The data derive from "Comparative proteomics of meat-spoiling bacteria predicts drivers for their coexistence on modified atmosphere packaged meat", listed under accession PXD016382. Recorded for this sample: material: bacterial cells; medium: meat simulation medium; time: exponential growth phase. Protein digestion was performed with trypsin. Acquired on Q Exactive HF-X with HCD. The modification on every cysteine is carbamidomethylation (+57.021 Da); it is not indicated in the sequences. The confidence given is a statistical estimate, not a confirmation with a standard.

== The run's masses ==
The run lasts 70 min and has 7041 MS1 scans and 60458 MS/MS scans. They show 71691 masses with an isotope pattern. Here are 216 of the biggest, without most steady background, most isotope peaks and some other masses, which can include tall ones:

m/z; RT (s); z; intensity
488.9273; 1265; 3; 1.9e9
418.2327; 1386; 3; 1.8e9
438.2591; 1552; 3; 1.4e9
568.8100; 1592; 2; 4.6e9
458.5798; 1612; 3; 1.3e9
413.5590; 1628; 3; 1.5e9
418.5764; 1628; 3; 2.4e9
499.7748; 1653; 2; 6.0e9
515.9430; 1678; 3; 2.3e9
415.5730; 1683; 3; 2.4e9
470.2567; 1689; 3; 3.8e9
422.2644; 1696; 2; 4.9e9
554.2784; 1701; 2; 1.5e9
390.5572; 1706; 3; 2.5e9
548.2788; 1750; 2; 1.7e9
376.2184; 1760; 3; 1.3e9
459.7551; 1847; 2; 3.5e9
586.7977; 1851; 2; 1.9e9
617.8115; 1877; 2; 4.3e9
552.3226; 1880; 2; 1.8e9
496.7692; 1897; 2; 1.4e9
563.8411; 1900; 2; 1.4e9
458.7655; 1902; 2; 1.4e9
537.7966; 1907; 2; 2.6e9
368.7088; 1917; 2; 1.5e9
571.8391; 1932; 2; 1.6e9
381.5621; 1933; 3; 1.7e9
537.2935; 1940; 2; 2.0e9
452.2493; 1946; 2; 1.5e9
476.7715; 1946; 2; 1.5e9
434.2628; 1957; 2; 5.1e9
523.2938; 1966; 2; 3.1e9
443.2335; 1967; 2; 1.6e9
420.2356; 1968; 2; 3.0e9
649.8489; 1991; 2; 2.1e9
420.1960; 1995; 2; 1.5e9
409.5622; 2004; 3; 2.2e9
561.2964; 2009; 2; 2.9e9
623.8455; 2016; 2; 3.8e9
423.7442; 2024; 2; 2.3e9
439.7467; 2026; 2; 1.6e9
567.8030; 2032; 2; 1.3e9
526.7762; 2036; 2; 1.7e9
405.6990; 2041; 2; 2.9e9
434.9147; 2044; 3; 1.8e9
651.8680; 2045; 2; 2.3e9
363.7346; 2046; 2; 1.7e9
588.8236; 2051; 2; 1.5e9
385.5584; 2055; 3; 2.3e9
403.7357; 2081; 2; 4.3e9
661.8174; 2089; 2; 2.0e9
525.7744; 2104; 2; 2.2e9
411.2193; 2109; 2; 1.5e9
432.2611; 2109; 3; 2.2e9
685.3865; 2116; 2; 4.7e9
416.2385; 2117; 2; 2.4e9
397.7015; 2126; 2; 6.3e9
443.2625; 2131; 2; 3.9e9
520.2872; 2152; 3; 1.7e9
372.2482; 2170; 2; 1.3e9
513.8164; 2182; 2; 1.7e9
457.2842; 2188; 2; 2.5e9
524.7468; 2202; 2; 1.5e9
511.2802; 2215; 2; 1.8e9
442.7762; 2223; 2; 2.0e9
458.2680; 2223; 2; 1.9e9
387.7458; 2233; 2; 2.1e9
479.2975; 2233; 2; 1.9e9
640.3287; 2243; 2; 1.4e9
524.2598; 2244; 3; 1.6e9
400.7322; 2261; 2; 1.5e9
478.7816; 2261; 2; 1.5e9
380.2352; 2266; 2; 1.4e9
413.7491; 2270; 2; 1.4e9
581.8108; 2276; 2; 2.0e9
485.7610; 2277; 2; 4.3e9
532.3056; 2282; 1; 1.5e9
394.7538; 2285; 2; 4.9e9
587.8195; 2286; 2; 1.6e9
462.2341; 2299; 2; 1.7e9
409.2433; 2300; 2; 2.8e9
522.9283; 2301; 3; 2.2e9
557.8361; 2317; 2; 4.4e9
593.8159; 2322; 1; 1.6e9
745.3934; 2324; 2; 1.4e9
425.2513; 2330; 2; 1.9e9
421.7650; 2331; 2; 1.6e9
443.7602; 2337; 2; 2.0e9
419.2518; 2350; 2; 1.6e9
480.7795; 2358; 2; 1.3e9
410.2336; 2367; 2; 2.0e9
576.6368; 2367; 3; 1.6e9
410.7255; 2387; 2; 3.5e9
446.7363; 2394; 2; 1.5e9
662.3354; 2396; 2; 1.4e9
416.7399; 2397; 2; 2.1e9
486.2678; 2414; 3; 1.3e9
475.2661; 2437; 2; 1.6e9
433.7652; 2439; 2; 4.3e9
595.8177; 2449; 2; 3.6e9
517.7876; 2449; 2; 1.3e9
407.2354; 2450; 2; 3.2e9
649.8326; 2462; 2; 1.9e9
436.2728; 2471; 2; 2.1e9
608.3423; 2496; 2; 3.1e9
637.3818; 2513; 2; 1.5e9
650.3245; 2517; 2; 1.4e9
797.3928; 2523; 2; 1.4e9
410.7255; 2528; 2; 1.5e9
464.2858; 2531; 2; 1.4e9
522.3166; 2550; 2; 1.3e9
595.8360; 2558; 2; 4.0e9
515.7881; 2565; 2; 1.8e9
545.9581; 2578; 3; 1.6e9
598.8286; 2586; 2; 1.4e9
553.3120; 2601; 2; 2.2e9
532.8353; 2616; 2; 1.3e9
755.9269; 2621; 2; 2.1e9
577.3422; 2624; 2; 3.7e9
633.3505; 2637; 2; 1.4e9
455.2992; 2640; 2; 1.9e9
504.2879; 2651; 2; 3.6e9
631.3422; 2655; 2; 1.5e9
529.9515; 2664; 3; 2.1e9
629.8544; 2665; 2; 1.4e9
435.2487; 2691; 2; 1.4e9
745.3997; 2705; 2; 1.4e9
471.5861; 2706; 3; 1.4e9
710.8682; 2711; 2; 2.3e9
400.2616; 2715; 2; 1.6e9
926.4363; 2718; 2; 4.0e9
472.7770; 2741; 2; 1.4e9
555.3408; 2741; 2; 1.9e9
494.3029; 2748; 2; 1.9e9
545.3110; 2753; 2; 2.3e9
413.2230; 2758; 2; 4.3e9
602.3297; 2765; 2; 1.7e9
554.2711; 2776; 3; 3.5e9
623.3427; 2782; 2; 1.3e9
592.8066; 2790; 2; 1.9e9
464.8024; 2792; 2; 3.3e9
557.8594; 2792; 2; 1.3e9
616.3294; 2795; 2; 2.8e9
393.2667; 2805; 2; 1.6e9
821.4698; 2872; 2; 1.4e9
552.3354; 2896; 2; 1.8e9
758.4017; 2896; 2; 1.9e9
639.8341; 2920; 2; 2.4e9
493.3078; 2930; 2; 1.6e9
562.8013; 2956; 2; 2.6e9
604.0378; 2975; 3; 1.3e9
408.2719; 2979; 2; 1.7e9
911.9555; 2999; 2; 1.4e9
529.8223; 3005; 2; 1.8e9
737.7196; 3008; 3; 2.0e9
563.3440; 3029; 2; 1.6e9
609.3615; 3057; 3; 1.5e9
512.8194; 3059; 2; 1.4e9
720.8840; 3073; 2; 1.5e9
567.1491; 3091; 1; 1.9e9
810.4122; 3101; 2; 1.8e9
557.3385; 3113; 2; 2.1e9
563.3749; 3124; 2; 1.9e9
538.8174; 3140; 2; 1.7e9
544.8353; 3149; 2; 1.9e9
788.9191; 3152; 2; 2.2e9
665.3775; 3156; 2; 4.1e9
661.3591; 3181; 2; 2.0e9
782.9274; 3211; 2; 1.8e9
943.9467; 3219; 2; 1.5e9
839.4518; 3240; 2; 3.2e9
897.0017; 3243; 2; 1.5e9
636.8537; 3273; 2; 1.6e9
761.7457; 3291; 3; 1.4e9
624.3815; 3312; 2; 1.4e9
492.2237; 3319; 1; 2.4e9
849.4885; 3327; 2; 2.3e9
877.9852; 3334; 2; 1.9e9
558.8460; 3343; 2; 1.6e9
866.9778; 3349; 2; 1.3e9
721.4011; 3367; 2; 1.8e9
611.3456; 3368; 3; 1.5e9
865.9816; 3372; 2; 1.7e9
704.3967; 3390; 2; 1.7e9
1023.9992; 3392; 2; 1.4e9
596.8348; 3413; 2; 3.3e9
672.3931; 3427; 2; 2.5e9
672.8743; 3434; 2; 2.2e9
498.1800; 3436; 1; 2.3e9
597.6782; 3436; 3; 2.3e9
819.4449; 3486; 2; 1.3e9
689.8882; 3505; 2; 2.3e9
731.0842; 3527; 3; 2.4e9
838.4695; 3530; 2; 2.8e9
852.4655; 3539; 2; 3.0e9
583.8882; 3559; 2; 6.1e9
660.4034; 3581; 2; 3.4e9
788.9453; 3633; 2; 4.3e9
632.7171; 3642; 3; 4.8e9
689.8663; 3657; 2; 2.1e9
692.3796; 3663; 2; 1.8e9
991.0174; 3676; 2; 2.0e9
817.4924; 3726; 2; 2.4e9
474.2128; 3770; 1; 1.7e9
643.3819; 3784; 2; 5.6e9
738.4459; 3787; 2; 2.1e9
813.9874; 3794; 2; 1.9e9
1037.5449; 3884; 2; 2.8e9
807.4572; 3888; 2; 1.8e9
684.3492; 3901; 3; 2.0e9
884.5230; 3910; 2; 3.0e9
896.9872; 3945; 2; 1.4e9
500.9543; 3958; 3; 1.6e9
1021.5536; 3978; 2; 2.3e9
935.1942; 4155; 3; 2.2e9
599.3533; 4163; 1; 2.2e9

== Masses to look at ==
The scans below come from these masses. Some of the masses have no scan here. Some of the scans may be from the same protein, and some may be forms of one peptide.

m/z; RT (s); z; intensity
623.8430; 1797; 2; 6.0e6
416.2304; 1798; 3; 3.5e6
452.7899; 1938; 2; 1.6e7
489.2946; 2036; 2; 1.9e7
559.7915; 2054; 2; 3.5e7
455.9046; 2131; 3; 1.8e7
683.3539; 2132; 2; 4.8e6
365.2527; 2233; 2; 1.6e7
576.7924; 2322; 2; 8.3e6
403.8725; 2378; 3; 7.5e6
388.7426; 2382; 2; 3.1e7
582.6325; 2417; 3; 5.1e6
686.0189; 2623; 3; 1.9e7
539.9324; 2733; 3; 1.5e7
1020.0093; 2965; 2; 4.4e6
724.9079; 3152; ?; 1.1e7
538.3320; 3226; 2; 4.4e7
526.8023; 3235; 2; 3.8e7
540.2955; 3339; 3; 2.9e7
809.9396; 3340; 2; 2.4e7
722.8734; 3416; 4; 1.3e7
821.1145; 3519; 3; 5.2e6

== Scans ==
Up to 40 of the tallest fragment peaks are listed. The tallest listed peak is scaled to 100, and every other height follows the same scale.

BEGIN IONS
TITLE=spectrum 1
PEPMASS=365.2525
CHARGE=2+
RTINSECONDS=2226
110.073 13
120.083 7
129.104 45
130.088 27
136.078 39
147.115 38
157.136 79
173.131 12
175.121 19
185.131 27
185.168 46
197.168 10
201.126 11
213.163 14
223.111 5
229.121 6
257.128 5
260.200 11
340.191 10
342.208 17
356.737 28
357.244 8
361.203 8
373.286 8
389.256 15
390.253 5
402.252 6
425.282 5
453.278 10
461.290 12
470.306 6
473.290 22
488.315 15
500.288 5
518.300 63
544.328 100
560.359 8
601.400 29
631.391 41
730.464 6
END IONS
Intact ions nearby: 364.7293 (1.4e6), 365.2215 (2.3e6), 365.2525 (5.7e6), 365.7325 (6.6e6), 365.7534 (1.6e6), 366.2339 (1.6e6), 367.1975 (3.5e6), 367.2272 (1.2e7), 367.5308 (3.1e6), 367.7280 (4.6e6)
Proposed peptide: TVVGLLK
P(correct): 50%
Labelled peaks:
129.104	y1-H2O
130.088	y1-NH3
147.115	y1
173.131	a2
201.126	b2
260.200	y2
356.737	precursor-NH3²⁺
373.286	y3
470.306	b5
Likely also present: YSLVAVASKR/3 at m/z 365.22, with y1 175.121, y3 390.253, y4 461.290, y5 560.359, y7 730.464

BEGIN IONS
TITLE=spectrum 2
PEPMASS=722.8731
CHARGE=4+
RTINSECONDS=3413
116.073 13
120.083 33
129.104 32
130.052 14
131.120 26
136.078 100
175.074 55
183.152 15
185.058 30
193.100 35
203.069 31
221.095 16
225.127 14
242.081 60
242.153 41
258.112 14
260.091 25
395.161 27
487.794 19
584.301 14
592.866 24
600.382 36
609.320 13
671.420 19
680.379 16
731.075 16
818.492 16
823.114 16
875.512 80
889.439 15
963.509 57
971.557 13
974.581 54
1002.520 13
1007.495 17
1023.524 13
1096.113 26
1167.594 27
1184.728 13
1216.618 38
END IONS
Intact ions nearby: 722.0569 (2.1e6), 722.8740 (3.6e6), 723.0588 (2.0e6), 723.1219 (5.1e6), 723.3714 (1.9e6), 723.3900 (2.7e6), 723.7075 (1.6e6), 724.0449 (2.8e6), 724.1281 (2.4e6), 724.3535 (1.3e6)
Proposed peptide: DSGYSSTPVTFKDGFDPIVGFAPDKLK
P(correct): 90%
Labelled peaks:
120.083	immonium F
129.104	y1-H2O
136.078	immonium Y
175.074	a2
185.058	b2-H2O
193.100	int(GY-CO)
203.069	b2
221.095	int(GY)
242.081	b3-H2O
260.091	b3
395.161	int(SGYS)
487.794	y9²⁺
592.866	y11²⁺
600.382	y5
671.420	y6
731.075	y20³⁺
818.492	y7
875.512	y8
974.581	y9
1007.495	b19²⁺
1096.113	y20²⁺
1184.728	y11

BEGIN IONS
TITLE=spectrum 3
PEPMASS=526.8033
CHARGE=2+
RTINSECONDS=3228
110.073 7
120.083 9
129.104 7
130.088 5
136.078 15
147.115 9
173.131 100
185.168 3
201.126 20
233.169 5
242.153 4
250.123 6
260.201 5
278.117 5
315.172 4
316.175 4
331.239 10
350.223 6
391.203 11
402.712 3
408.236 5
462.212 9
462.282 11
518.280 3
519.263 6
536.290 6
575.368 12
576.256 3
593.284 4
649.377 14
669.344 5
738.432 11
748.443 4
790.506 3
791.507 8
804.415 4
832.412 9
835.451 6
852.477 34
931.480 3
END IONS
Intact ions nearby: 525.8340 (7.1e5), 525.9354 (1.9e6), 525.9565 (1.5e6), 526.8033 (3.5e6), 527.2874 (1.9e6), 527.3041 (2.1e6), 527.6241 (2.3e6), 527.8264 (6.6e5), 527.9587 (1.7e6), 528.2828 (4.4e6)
Proposed peptide: SLNYLMALK
P(correct): 99%
Labelled peaks:
129.104	y1-H2O
130.088	y1-NH3
136.078	immonium Y
147.115	y1
173.131	a2
201.126	b2
250.123	int(NY-CO)
260.201	y2
278.117	int(NY)
315.172	b3
316.175	int(LMA)
331.239	y3
391.203	int(LNY)
462.282	y4
575.368	y5
738.432	y6
835.451	y7-NH3
852.477	y7

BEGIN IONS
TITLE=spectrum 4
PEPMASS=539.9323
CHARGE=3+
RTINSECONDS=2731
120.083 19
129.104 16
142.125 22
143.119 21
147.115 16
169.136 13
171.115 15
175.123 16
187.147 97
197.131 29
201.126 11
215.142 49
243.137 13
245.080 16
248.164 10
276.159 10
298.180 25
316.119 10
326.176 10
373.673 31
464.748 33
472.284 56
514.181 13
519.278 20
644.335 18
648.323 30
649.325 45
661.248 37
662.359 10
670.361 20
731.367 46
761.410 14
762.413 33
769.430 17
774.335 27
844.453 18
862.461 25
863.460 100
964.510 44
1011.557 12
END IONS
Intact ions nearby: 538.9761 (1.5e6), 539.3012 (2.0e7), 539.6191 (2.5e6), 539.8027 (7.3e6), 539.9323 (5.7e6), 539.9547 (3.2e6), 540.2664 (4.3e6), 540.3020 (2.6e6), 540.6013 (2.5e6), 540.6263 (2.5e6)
Proposed peptide: DTCHFILSGDPVEK
P(correct): 99%
Labelled peaks:
120.083	immonium F
129.104	y1-H2O
147.115	y1
276.159	y2
326.176	int(PVE)
472.284	y4
514.181	b4
644.335	y6
661.248	b5
731.367	y7
774.335	b6
844.453	y8

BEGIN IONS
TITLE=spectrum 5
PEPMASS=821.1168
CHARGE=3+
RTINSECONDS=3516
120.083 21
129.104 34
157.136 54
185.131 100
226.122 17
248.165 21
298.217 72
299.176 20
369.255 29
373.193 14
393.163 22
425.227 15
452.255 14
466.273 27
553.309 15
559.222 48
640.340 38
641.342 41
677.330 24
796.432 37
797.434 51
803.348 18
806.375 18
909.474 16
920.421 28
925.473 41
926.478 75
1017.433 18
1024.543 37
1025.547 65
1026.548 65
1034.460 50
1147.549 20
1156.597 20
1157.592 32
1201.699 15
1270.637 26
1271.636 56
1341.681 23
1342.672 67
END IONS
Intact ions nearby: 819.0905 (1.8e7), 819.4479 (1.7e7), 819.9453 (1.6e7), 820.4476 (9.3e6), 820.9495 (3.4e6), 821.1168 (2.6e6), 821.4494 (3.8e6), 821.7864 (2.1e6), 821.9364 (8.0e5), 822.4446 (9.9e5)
Proposed peptide: IKVIFVDLDGTLLNNENTASER
P(correct): 90%
Labelled peaks:
120.083	immonium F
677.330	y6
806.375	y7
920.421	y8
1017.433	y9-NH3
1034.460	y9
1147.549	y10
1201.699	b11

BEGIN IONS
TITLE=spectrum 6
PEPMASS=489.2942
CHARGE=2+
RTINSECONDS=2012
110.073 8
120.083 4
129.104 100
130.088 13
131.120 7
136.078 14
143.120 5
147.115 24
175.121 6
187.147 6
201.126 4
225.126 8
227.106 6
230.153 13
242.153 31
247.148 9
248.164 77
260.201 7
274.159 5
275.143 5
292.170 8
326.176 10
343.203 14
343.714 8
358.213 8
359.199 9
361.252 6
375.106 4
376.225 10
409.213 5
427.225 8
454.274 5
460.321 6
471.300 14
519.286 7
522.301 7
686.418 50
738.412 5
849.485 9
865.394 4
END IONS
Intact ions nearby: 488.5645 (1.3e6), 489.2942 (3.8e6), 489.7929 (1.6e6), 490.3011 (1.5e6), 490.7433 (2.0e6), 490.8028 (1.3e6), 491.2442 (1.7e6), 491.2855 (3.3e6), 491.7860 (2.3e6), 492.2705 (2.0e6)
Proposed peptide: KYPEVTIK
P(correct): 99%
Labelled peaks:
129.104	y1-H2O
130.088	y1-NH3
136.078	immonium Y
147.115	y1
260.201	y2
274.159	b2-H2O
275.143	b2-NH3
292.170	b2
326.176	int(PEV)
343.714	y6²⁺
361.252	y3
427.225	int(PEVT)
460.321	y4
686.418	y6
849.485	y7

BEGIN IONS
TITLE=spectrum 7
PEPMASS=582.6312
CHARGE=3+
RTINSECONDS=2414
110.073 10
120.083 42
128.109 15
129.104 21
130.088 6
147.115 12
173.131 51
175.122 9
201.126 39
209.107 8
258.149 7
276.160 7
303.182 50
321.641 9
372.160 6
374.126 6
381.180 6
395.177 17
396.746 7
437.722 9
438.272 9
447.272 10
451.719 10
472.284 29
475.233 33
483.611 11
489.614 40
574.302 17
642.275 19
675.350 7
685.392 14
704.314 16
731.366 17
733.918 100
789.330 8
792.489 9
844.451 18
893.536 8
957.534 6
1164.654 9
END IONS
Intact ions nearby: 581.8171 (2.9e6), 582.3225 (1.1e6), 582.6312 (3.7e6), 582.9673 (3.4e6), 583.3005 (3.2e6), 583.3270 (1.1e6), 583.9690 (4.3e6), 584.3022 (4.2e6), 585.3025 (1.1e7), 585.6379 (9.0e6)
Against scan 4, the neutral mass is about 128.10 Da heavier. Shared peaks include that scan's y1, y2, y4, y7 and y8. Shifted by that mass: that scan's b4 to 642.275 (b5 here).
Proposed peptide: KDTCHFILSGDPVEK
P(correct): 99%
Labelled peaks:
110.073	immonium H
120.083	immonium F
129.104	y1-H2O
130.088	y1-NH3
147.115	y1
258.149	y2-H2O
276.160	y2
321.641	b5²⁺
395.177	b6²⁺
451.719	b7²⁺
472.284	y4
642.275	b5
731.366	y7
844.451	y8
957.534	y9

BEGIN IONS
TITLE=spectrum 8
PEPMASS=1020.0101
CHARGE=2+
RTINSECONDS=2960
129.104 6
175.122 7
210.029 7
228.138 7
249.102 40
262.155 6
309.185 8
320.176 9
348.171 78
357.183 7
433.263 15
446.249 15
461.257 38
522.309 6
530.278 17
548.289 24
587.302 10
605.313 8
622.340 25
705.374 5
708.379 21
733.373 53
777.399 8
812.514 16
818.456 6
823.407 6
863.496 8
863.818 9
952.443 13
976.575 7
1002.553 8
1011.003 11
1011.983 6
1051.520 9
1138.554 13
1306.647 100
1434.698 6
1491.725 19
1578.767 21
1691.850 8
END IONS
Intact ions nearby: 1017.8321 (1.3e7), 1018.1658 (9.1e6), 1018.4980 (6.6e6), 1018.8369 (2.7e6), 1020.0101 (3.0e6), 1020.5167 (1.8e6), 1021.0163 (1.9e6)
Proposed peptide: (-17.03)-QHVLSGQPASVEDGEFLSR
P(correct): 99%
Labelled peaks:
175.122	y1
249.102	b2
262.155	y2
320.176	a3
348.171	b3
433.263	a4
461.257	b4
522.309	y4
530.278	b5-H2O
548.289	b5
587.302	b6-H2O
605.313	b6
705.374	a7
708.379	y6
733.373	b7
823.407	y7
952.443	y8
1011.003	precursor-H2O²⁺
1051.520	y9
1138.554	y10
1306.647	y12
1434.698	y13
1491.725	y14
1578.767	y15
1691.850	y16

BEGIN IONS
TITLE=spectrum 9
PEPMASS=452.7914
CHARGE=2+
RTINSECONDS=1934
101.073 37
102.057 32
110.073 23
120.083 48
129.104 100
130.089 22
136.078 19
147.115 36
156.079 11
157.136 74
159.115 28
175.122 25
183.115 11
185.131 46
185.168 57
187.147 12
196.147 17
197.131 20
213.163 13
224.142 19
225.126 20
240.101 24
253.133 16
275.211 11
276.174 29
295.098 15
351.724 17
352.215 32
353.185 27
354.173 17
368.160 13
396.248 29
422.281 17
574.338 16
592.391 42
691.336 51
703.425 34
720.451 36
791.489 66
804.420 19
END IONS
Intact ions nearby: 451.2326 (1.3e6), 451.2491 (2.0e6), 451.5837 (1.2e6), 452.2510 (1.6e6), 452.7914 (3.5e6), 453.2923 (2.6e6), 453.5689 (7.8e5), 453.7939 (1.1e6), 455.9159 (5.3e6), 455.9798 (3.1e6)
Proposed peptide: IAQGIFKK
P(correct): 99%
Labelled peaks:
101.073	immonium Q
120.083	immonium F
129.104	y1-H2O
130.089	y1-NH3
147.115	y1
157.136	a2
185.131	b2
275.211	y2
276.174	int(FK)
352.215	y6-NH3²⁺
353.185	b4-NH3
396.248	y7²⁺
422.281	y3
592.391	y5
703.425	y6-NH3
720.451	y6
791.489	y7

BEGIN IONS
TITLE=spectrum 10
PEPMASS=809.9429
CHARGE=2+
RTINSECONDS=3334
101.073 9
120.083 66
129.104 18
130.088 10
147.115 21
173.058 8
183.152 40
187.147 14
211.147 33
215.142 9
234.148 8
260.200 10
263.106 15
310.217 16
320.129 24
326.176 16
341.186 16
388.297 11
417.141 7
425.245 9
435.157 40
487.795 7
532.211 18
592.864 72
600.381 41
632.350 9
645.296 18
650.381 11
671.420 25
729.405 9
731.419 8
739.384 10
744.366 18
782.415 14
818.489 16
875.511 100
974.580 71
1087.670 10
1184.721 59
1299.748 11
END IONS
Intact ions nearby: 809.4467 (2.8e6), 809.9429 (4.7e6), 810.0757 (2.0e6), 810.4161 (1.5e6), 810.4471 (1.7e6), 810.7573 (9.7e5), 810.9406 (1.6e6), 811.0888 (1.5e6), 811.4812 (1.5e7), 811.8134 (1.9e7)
Against scan 2, the neutral mass is about 1269.59 Da lighter. Shared peaks include that scan's y5, y6, y7, y8, y9, y9²⁺, y11 and y11²⁺.
Proposed peptide: DGFDPIVGFAPDKLK
P(correct): 99%
Labelled peaks:
120.083	immonium F
129.104	y1-H2O
130.088	y1-NH3
147.115	y1
173.058	b2
183.152	int(PI-CO)
211.147	int(PI)
260.200	y2
263.106	int(FD)
310.217	int(PIV)
320.129	b3
326.176	int(DPI)
341.186	int(PDK)
388.297	y3
425.245	int(DPIV)
435.157	b4
487.795	y9²⁺
532.211	b5
592.864	y11²⁺
600.381	y5
645.296	b6
650.381	y12²⁺
671.420	y6
744.366	b7
818.489	y7
875.511	y8
974.580	y9
1087.670	y10
1184.721	y11
1299.748	y12

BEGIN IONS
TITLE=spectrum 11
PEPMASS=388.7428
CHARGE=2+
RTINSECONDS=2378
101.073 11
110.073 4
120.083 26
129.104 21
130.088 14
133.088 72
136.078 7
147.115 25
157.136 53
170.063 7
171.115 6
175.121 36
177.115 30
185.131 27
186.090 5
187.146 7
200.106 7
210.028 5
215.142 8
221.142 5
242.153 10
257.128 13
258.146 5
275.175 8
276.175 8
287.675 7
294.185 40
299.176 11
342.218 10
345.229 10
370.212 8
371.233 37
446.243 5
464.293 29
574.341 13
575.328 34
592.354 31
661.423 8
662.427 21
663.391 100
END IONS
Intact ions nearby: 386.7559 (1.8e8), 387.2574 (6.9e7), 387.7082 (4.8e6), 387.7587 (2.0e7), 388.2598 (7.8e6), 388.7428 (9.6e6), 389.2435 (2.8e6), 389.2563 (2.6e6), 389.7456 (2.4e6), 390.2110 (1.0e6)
Compared with scan 9, this peptide measures about 128.10 Da lighter. The peaks in common include scan 9's b2 and y1. Moved by the same mass: that scan's y3 to 294.185 (y2 here), y5 to 464.293 (y4 here), y6 to 592.354 (y5 here), y7 to 663.391 (y6 here).
Proposed peptide: IAQGIFK
P(correct): 99%
Labelled peaks:
101.073	immonium Q
120.083	immonium F
129.104	y1-H2O
130.088	y1-NH3
147.115	y1
157.136	a2
171.115	int(GI)
185.131	b2
186.090	int(QG)
200.106	int(AQ)
257.128	int(AQG)
276.175	y2-H2O
294.185	y2
299.176	int(QGI)
342.218	a4
370.212	b4
446.243	int(QGIF)
464.293	y4
575.328	y5-NH3
592.354	y5
663.391	y6

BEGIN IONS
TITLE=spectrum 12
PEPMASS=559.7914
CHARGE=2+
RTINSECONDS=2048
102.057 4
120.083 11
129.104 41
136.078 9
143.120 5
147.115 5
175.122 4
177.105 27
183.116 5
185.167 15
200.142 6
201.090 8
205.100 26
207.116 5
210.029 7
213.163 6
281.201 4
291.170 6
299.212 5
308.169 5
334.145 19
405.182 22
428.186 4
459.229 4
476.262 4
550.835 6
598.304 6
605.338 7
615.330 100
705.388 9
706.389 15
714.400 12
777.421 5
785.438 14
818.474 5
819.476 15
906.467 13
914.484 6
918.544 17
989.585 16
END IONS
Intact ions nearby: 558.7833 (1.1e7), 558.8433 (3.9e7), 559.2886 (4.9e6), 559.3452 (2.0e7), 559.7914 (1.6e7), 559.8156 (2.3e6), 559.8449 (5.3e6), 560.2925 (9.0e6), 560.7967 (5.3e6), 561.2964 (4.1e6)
Proposed peptide: GFEAVPTQNR
P(correct): 99%
Labelled peaks:
102.057	immonium E
120.083	immonium F
175.122	y1
177.105	a2
201.090	int(EA)
205.100	b2
308.169	y5²⁺
334.145	b3
405.182	b4
598.304	y5-NH3
615.330	y5
714.400	y6
785.438	y7
914.484	y8
Likely also present: KAVITLAEGSK/2 at m/z 558.84, with y1 147.115, b2 200.142, y3 291.170, b3 299.212, y7 705.388, y8 818.474

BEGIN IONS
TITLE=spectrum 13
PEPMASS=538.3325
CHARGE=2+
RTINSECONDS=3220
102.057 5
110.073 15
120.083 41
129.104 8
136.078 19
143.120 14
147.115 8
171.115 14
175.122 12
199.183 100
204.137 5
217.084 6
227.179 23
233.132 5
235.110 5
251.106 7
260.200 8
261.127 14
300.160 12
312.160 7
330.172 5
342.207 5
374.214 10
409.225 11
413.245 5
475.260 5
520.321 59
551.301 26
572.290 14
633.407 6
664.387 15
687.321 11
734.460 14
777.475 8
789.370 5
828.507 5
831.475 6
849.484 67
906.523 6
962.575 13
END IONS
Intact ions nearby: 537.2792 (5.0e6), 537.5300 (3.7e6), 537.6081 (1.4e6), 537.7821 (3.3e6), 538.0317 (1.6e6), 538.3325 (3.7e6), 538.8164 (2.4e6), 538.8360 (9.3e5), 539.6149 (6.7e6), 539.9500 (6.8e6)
Proposed peptide: LLDTLPYIK
P(correct): 99%
Labelled peaks:
129.104	y1-H2O
136.078	immonium Y
147.115	y1
199.183	a2
217.084	int(DT)
227.179	b2
233.132	int(PY-CO)
260.200	y2
261.127	int(PY)
312.160	int(LDT-H2O)
330.172	int(LDT)
342.207	b3
374.214	int(LPY)
475.260	int(TLPY)
520.321	y4
633.407	y5
734.460	y6
831.475	y7-H2O
849.484	y7
962.575	y8

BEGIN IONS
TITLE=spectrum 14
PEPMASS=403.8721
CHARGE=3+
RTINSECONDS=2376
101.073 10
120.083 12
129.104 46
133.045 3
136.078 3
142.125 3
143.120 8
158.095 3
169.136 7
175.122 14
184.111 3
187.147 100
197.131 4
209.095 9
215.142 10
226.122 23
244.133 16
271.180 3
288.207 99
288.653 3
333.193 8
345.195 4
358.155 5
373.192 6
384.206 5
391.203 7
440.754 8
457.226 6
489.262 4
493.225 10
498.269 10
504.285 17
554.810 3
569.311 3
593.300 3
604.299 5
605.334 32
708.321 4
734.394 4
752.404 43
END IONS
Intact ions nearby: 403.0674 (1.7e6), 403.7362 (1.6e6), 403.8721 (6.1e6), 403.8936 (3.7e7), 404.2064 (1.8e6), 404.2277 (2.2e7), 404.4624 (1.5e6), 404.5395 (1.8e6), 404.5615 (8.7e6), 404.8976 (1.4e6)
Proposed peptide: GYHVFICTGR
P(correct): 90%
Labelled peaks:
120.083	immonium F
133.045	immonium C(cam)
136.078	immonium Y
158.095	y1-NH3
175.122	y1
333.193	y3
358.155	b3
457.226	b4
493.225	y4
604.299	b5

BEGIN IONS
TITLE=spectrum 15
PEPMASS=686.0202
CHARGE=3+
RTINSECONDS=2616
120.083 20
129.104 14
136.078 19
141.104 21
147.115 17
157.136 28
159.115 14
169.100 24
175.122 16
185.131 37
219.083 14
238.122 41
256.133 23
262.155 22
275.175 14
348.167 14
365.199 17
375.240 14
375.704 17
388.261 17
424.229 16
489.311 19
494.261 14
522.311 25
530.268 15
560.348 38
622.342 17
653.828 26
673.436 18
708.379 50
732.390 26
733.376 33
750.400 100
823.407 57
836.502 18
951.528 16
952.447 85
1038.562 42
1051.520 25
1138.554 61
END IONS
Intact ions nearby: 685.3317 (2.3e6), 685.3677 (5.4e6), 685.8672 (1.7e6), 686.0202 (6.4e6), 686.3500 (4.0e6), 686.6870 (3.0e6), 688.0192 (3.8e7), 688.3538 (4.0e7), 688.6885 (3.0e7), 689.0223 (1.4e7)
Against scan 8, the neutral mass is about 17.03 Da heavier. Shared peaks include scan 8's y1, y2, y4, y6, y7, y8, y9 and y10. Shifted by that mass: scan 8's b3 to 365.199, b6 to 622.342, b7 to 750.400.
Proposed peptide: QHVLSGQPASVEDGEFLSR
P(correct): 99%
Labelled peaks:
120.083	immonium F
141.104	int(PA-CO)
169.100	int(PA)
175.122	y1
238.122	int(PAS-H2O)
256.133	int(PAS)
262.155	y2
365.199	b3
375.240	y3
375.704	b7²⁺
424.229	b8²⁺
494.261	b10-H2O²⁺
522.311	y4
622.342	b6
653.828	y12²⁺
708.379	y6
732.390	b7-H2O
733.376	b7-NH3
750.400	b7
823.407	y7
952.447	y8
1051.520	y9
1138.554	y10
Likely also present: IAM(+15.99)SDYIATLQK/2 at m/z 685.37, with y1 147.115, b2 185.131, y2 275.175, y3 388.261, y4 489.311, y5 560.348, y6 673.436, y7 836.502, y8 951.528, y9 1038.562

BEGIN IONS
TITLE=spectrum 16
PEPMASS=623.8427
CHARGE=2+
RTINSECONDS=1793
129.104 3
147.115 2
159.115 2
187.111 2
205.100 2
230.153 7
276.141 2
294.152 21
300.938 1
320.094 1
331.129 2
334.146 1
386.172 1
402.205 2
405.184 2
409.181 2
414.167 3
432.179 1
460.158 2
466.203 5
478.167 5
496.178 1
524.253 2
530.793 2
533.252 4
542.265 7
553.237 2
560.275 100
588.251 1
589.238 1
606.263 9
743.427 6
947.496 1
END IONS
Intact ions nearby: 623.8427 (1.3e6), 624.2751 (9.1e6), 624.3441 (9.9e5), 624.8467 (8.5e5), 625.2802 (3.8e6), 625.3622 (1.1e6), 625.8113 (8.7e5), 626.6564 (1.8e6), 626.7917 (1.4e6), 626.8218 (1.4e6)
Against scan 12, the neutral mass is about 128.10 Da heavier. Shared peaks include that scan's b2, b3 and b4. Moved by the same mass: that scan's y5 to 743.427 (y6 here).
Proposed peptide: GFEAVPTQNRK
P(correct): 90%
Labelled peaks:
129.104	y1-H2O
147.115	y1
205.100	b2
334.146	b3
405.184	b4
743.427	y6

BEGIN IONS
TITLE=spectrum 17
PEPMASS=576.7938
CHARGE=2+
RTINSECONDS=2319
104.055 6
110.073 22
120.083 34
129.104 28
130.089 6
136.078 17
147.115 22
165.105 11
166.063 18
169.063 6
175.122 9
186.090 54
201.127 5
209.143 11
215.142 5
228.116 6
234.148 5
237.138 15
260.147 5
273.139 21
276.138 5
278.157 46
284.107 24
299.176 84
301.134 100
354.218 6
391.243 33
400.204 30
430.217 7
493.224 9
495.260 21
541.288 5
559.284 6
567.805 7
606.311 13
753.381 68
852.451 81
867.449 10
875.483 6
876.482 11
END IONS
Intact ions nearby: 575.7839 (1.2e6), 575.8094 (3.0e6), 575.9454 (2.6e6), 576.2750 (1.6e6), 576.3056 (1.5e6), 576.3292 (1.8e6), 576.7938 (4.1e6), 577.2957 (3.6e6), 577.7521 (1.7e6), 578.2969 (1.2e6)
Relative to scan 14, the neutral mass is about 57.02 Da lighter. The peaks in common include scan 14's y1 and y4. Shifted by that mass: that scan's b3 to 301.134 (b2 here), b4 to 400.204 (b3 here).
Proposed peptide: YHVFICTGR
P(correct): 99%
Labelled peaks:
110.073	immonium H
120.083	immonium F
136.078	immonium Y
175.122	y1
209.143	int(HV-CO)
237.138	int(HV)
273.139	a2
301.134	b2
400.204	b3
493.224	y4
495.260	y8²⁺
606.311	y5
753.381	y6
852.451	y7

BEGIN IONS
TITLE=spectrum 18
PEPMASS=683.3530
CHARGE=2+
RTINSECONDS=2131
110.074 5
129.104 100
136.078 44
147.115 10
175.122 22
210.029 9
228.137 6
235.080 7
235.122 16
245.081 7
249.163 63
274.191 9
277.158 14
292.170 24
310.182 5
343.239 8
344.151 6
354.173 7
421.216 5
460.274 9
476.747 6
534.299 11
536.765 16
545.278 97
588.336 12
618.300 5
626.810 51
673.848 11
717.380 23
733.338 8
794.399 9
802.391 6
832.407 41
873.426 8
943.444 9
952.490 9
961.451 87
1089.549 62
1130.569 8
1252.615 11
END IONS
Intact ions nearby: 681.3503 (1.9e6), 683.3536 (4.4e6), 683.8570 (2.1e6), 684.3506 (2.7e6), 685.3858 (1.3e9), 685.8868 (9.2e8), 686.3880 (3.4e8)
Proposed peptide: IYKEDEQWVR
P(correct): 99%
Labelled peaks:
136.078	immonium Y
175.122	y1
245.081	int(ED)
249.163	a2
274.191	y2
277.158	b2
292.170	int(YK)
421.216	int(YKE)
460.274	y3
534.299	b4
536.765	y8-NH3²⁺
545.278	y8²⁺
588.336	y4
618.300	y9-NH3²⁺
626.810	y9²⁺
717.380	y5
832.407	y6
943.444	y7-H2O
961.451	y7
1089.549	y8
1252.615	y9

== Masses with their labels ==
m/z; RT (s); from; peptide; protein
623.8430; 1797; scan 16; GFEAVPTQNRK; dut
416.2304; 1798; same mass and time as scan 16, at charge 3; GFEAVPTQNRK; dut
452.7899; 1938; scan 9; IAQGIFKK; dut
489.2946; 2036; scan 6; KYPEVTIK; dut
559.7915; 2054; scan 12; GFEAVPTQNR; dut
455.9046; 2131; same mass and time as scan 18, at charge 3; IYKEDEQWVR; Cof-type HAD-IIB family hydrolase (A0A1D2LX28)
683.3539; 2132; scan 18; IYKEDEQWVR; Cof-type HAD-IIB family hydrolase (A0A1D2LX28)
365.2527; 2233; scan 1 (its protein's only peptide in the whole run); TVVGLLK (uncertain); Capsular polysaccharide biosynthesis protein CpsC (A0AAW9K4Y7), if the peptide is right (rests on one peptide)
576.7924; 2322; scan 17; YHVFICTGR; Cof-type HAD-IIB family hydrolase (A0A1D2LX28)
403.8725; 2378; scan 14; GYHVFICTGR; Cof-type HAD-IIB family hydrolase (A0A1D2LX28)
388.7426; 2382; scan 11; IAQGIFK; dut
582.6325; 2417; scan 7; KDTCHFILSGDPVEK; DUF2507 domain-containing protein (A0A1D2LT86)
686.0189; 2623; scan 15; QHVLSGQPASVEDGEFLSR; Cof-type HAD-IIB family hydrolase (A0A1D2LX28)
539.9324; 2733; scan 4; DTCHFILSGDPVEK; DUF2507 domain-containing protein (A0A1D2LT86)
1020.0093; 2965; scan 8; (-17.03)-QHVLSGQPASVEDGEFLSR; Cof-type HAD-IIB family hydrolase (A0A1D2LX28)
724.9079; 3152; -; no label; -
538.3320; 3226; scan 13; LLDTLPYIK; Putative iron-sulfur scaffold protein (A0A2X0QWM5)
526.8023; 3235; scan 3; SLNYLMALK; Cof-type HAD-IIB family hydrolase (A0A1D2LX28)
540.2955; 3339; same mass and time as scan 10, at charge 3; DGFDPIVGFAPDKLK; NrdH-redoxin (A0A1D2L9A2)
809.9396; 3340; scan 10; DGFDPIVGFAPDKLK; NrdH-redoxin (A0A1D2L9A2)
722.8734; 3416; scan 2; DSGYSSTPVTFKDGFDPIVGFAPDKLK; NrdH-redoxin (A0A1D2L9A2)
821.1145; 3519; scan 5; IKVIFVDLDGTLLNNENTASER; Cof-type HAD-IIB family hydrolase (A0A1D2LX28)

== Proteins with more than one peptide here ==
- Scans 2 and 10: 2 peptides of NrdH-redoxin (BTBSAS_210026, A0A1D2L9A2). These scans cover residues 46-72 of its 76 residues.
- Scans 3, 5, 8, 14, 15, 17 and 18: 6 peptides of Cof-type HAD-IIB family hydrolase (CNY62_08400, A0A1D2LX28). These scans cover residues 6-36, 39-48 and 116-144 of its 285 residues.
- Scans 4 and 7: 2 peptides of DUF2507 domain-containing protein (BTBSAS_100017, A0A1D2LT86). These scans cover residues 72-86 of its 155 residues.
- Scans 6, 9, 11, 12 and 16: 5 peptides of dUTP diphosphatase (dut, A0A1D2K4F2). These scans cover residues 5-22 and 123-130 of its 154 residues.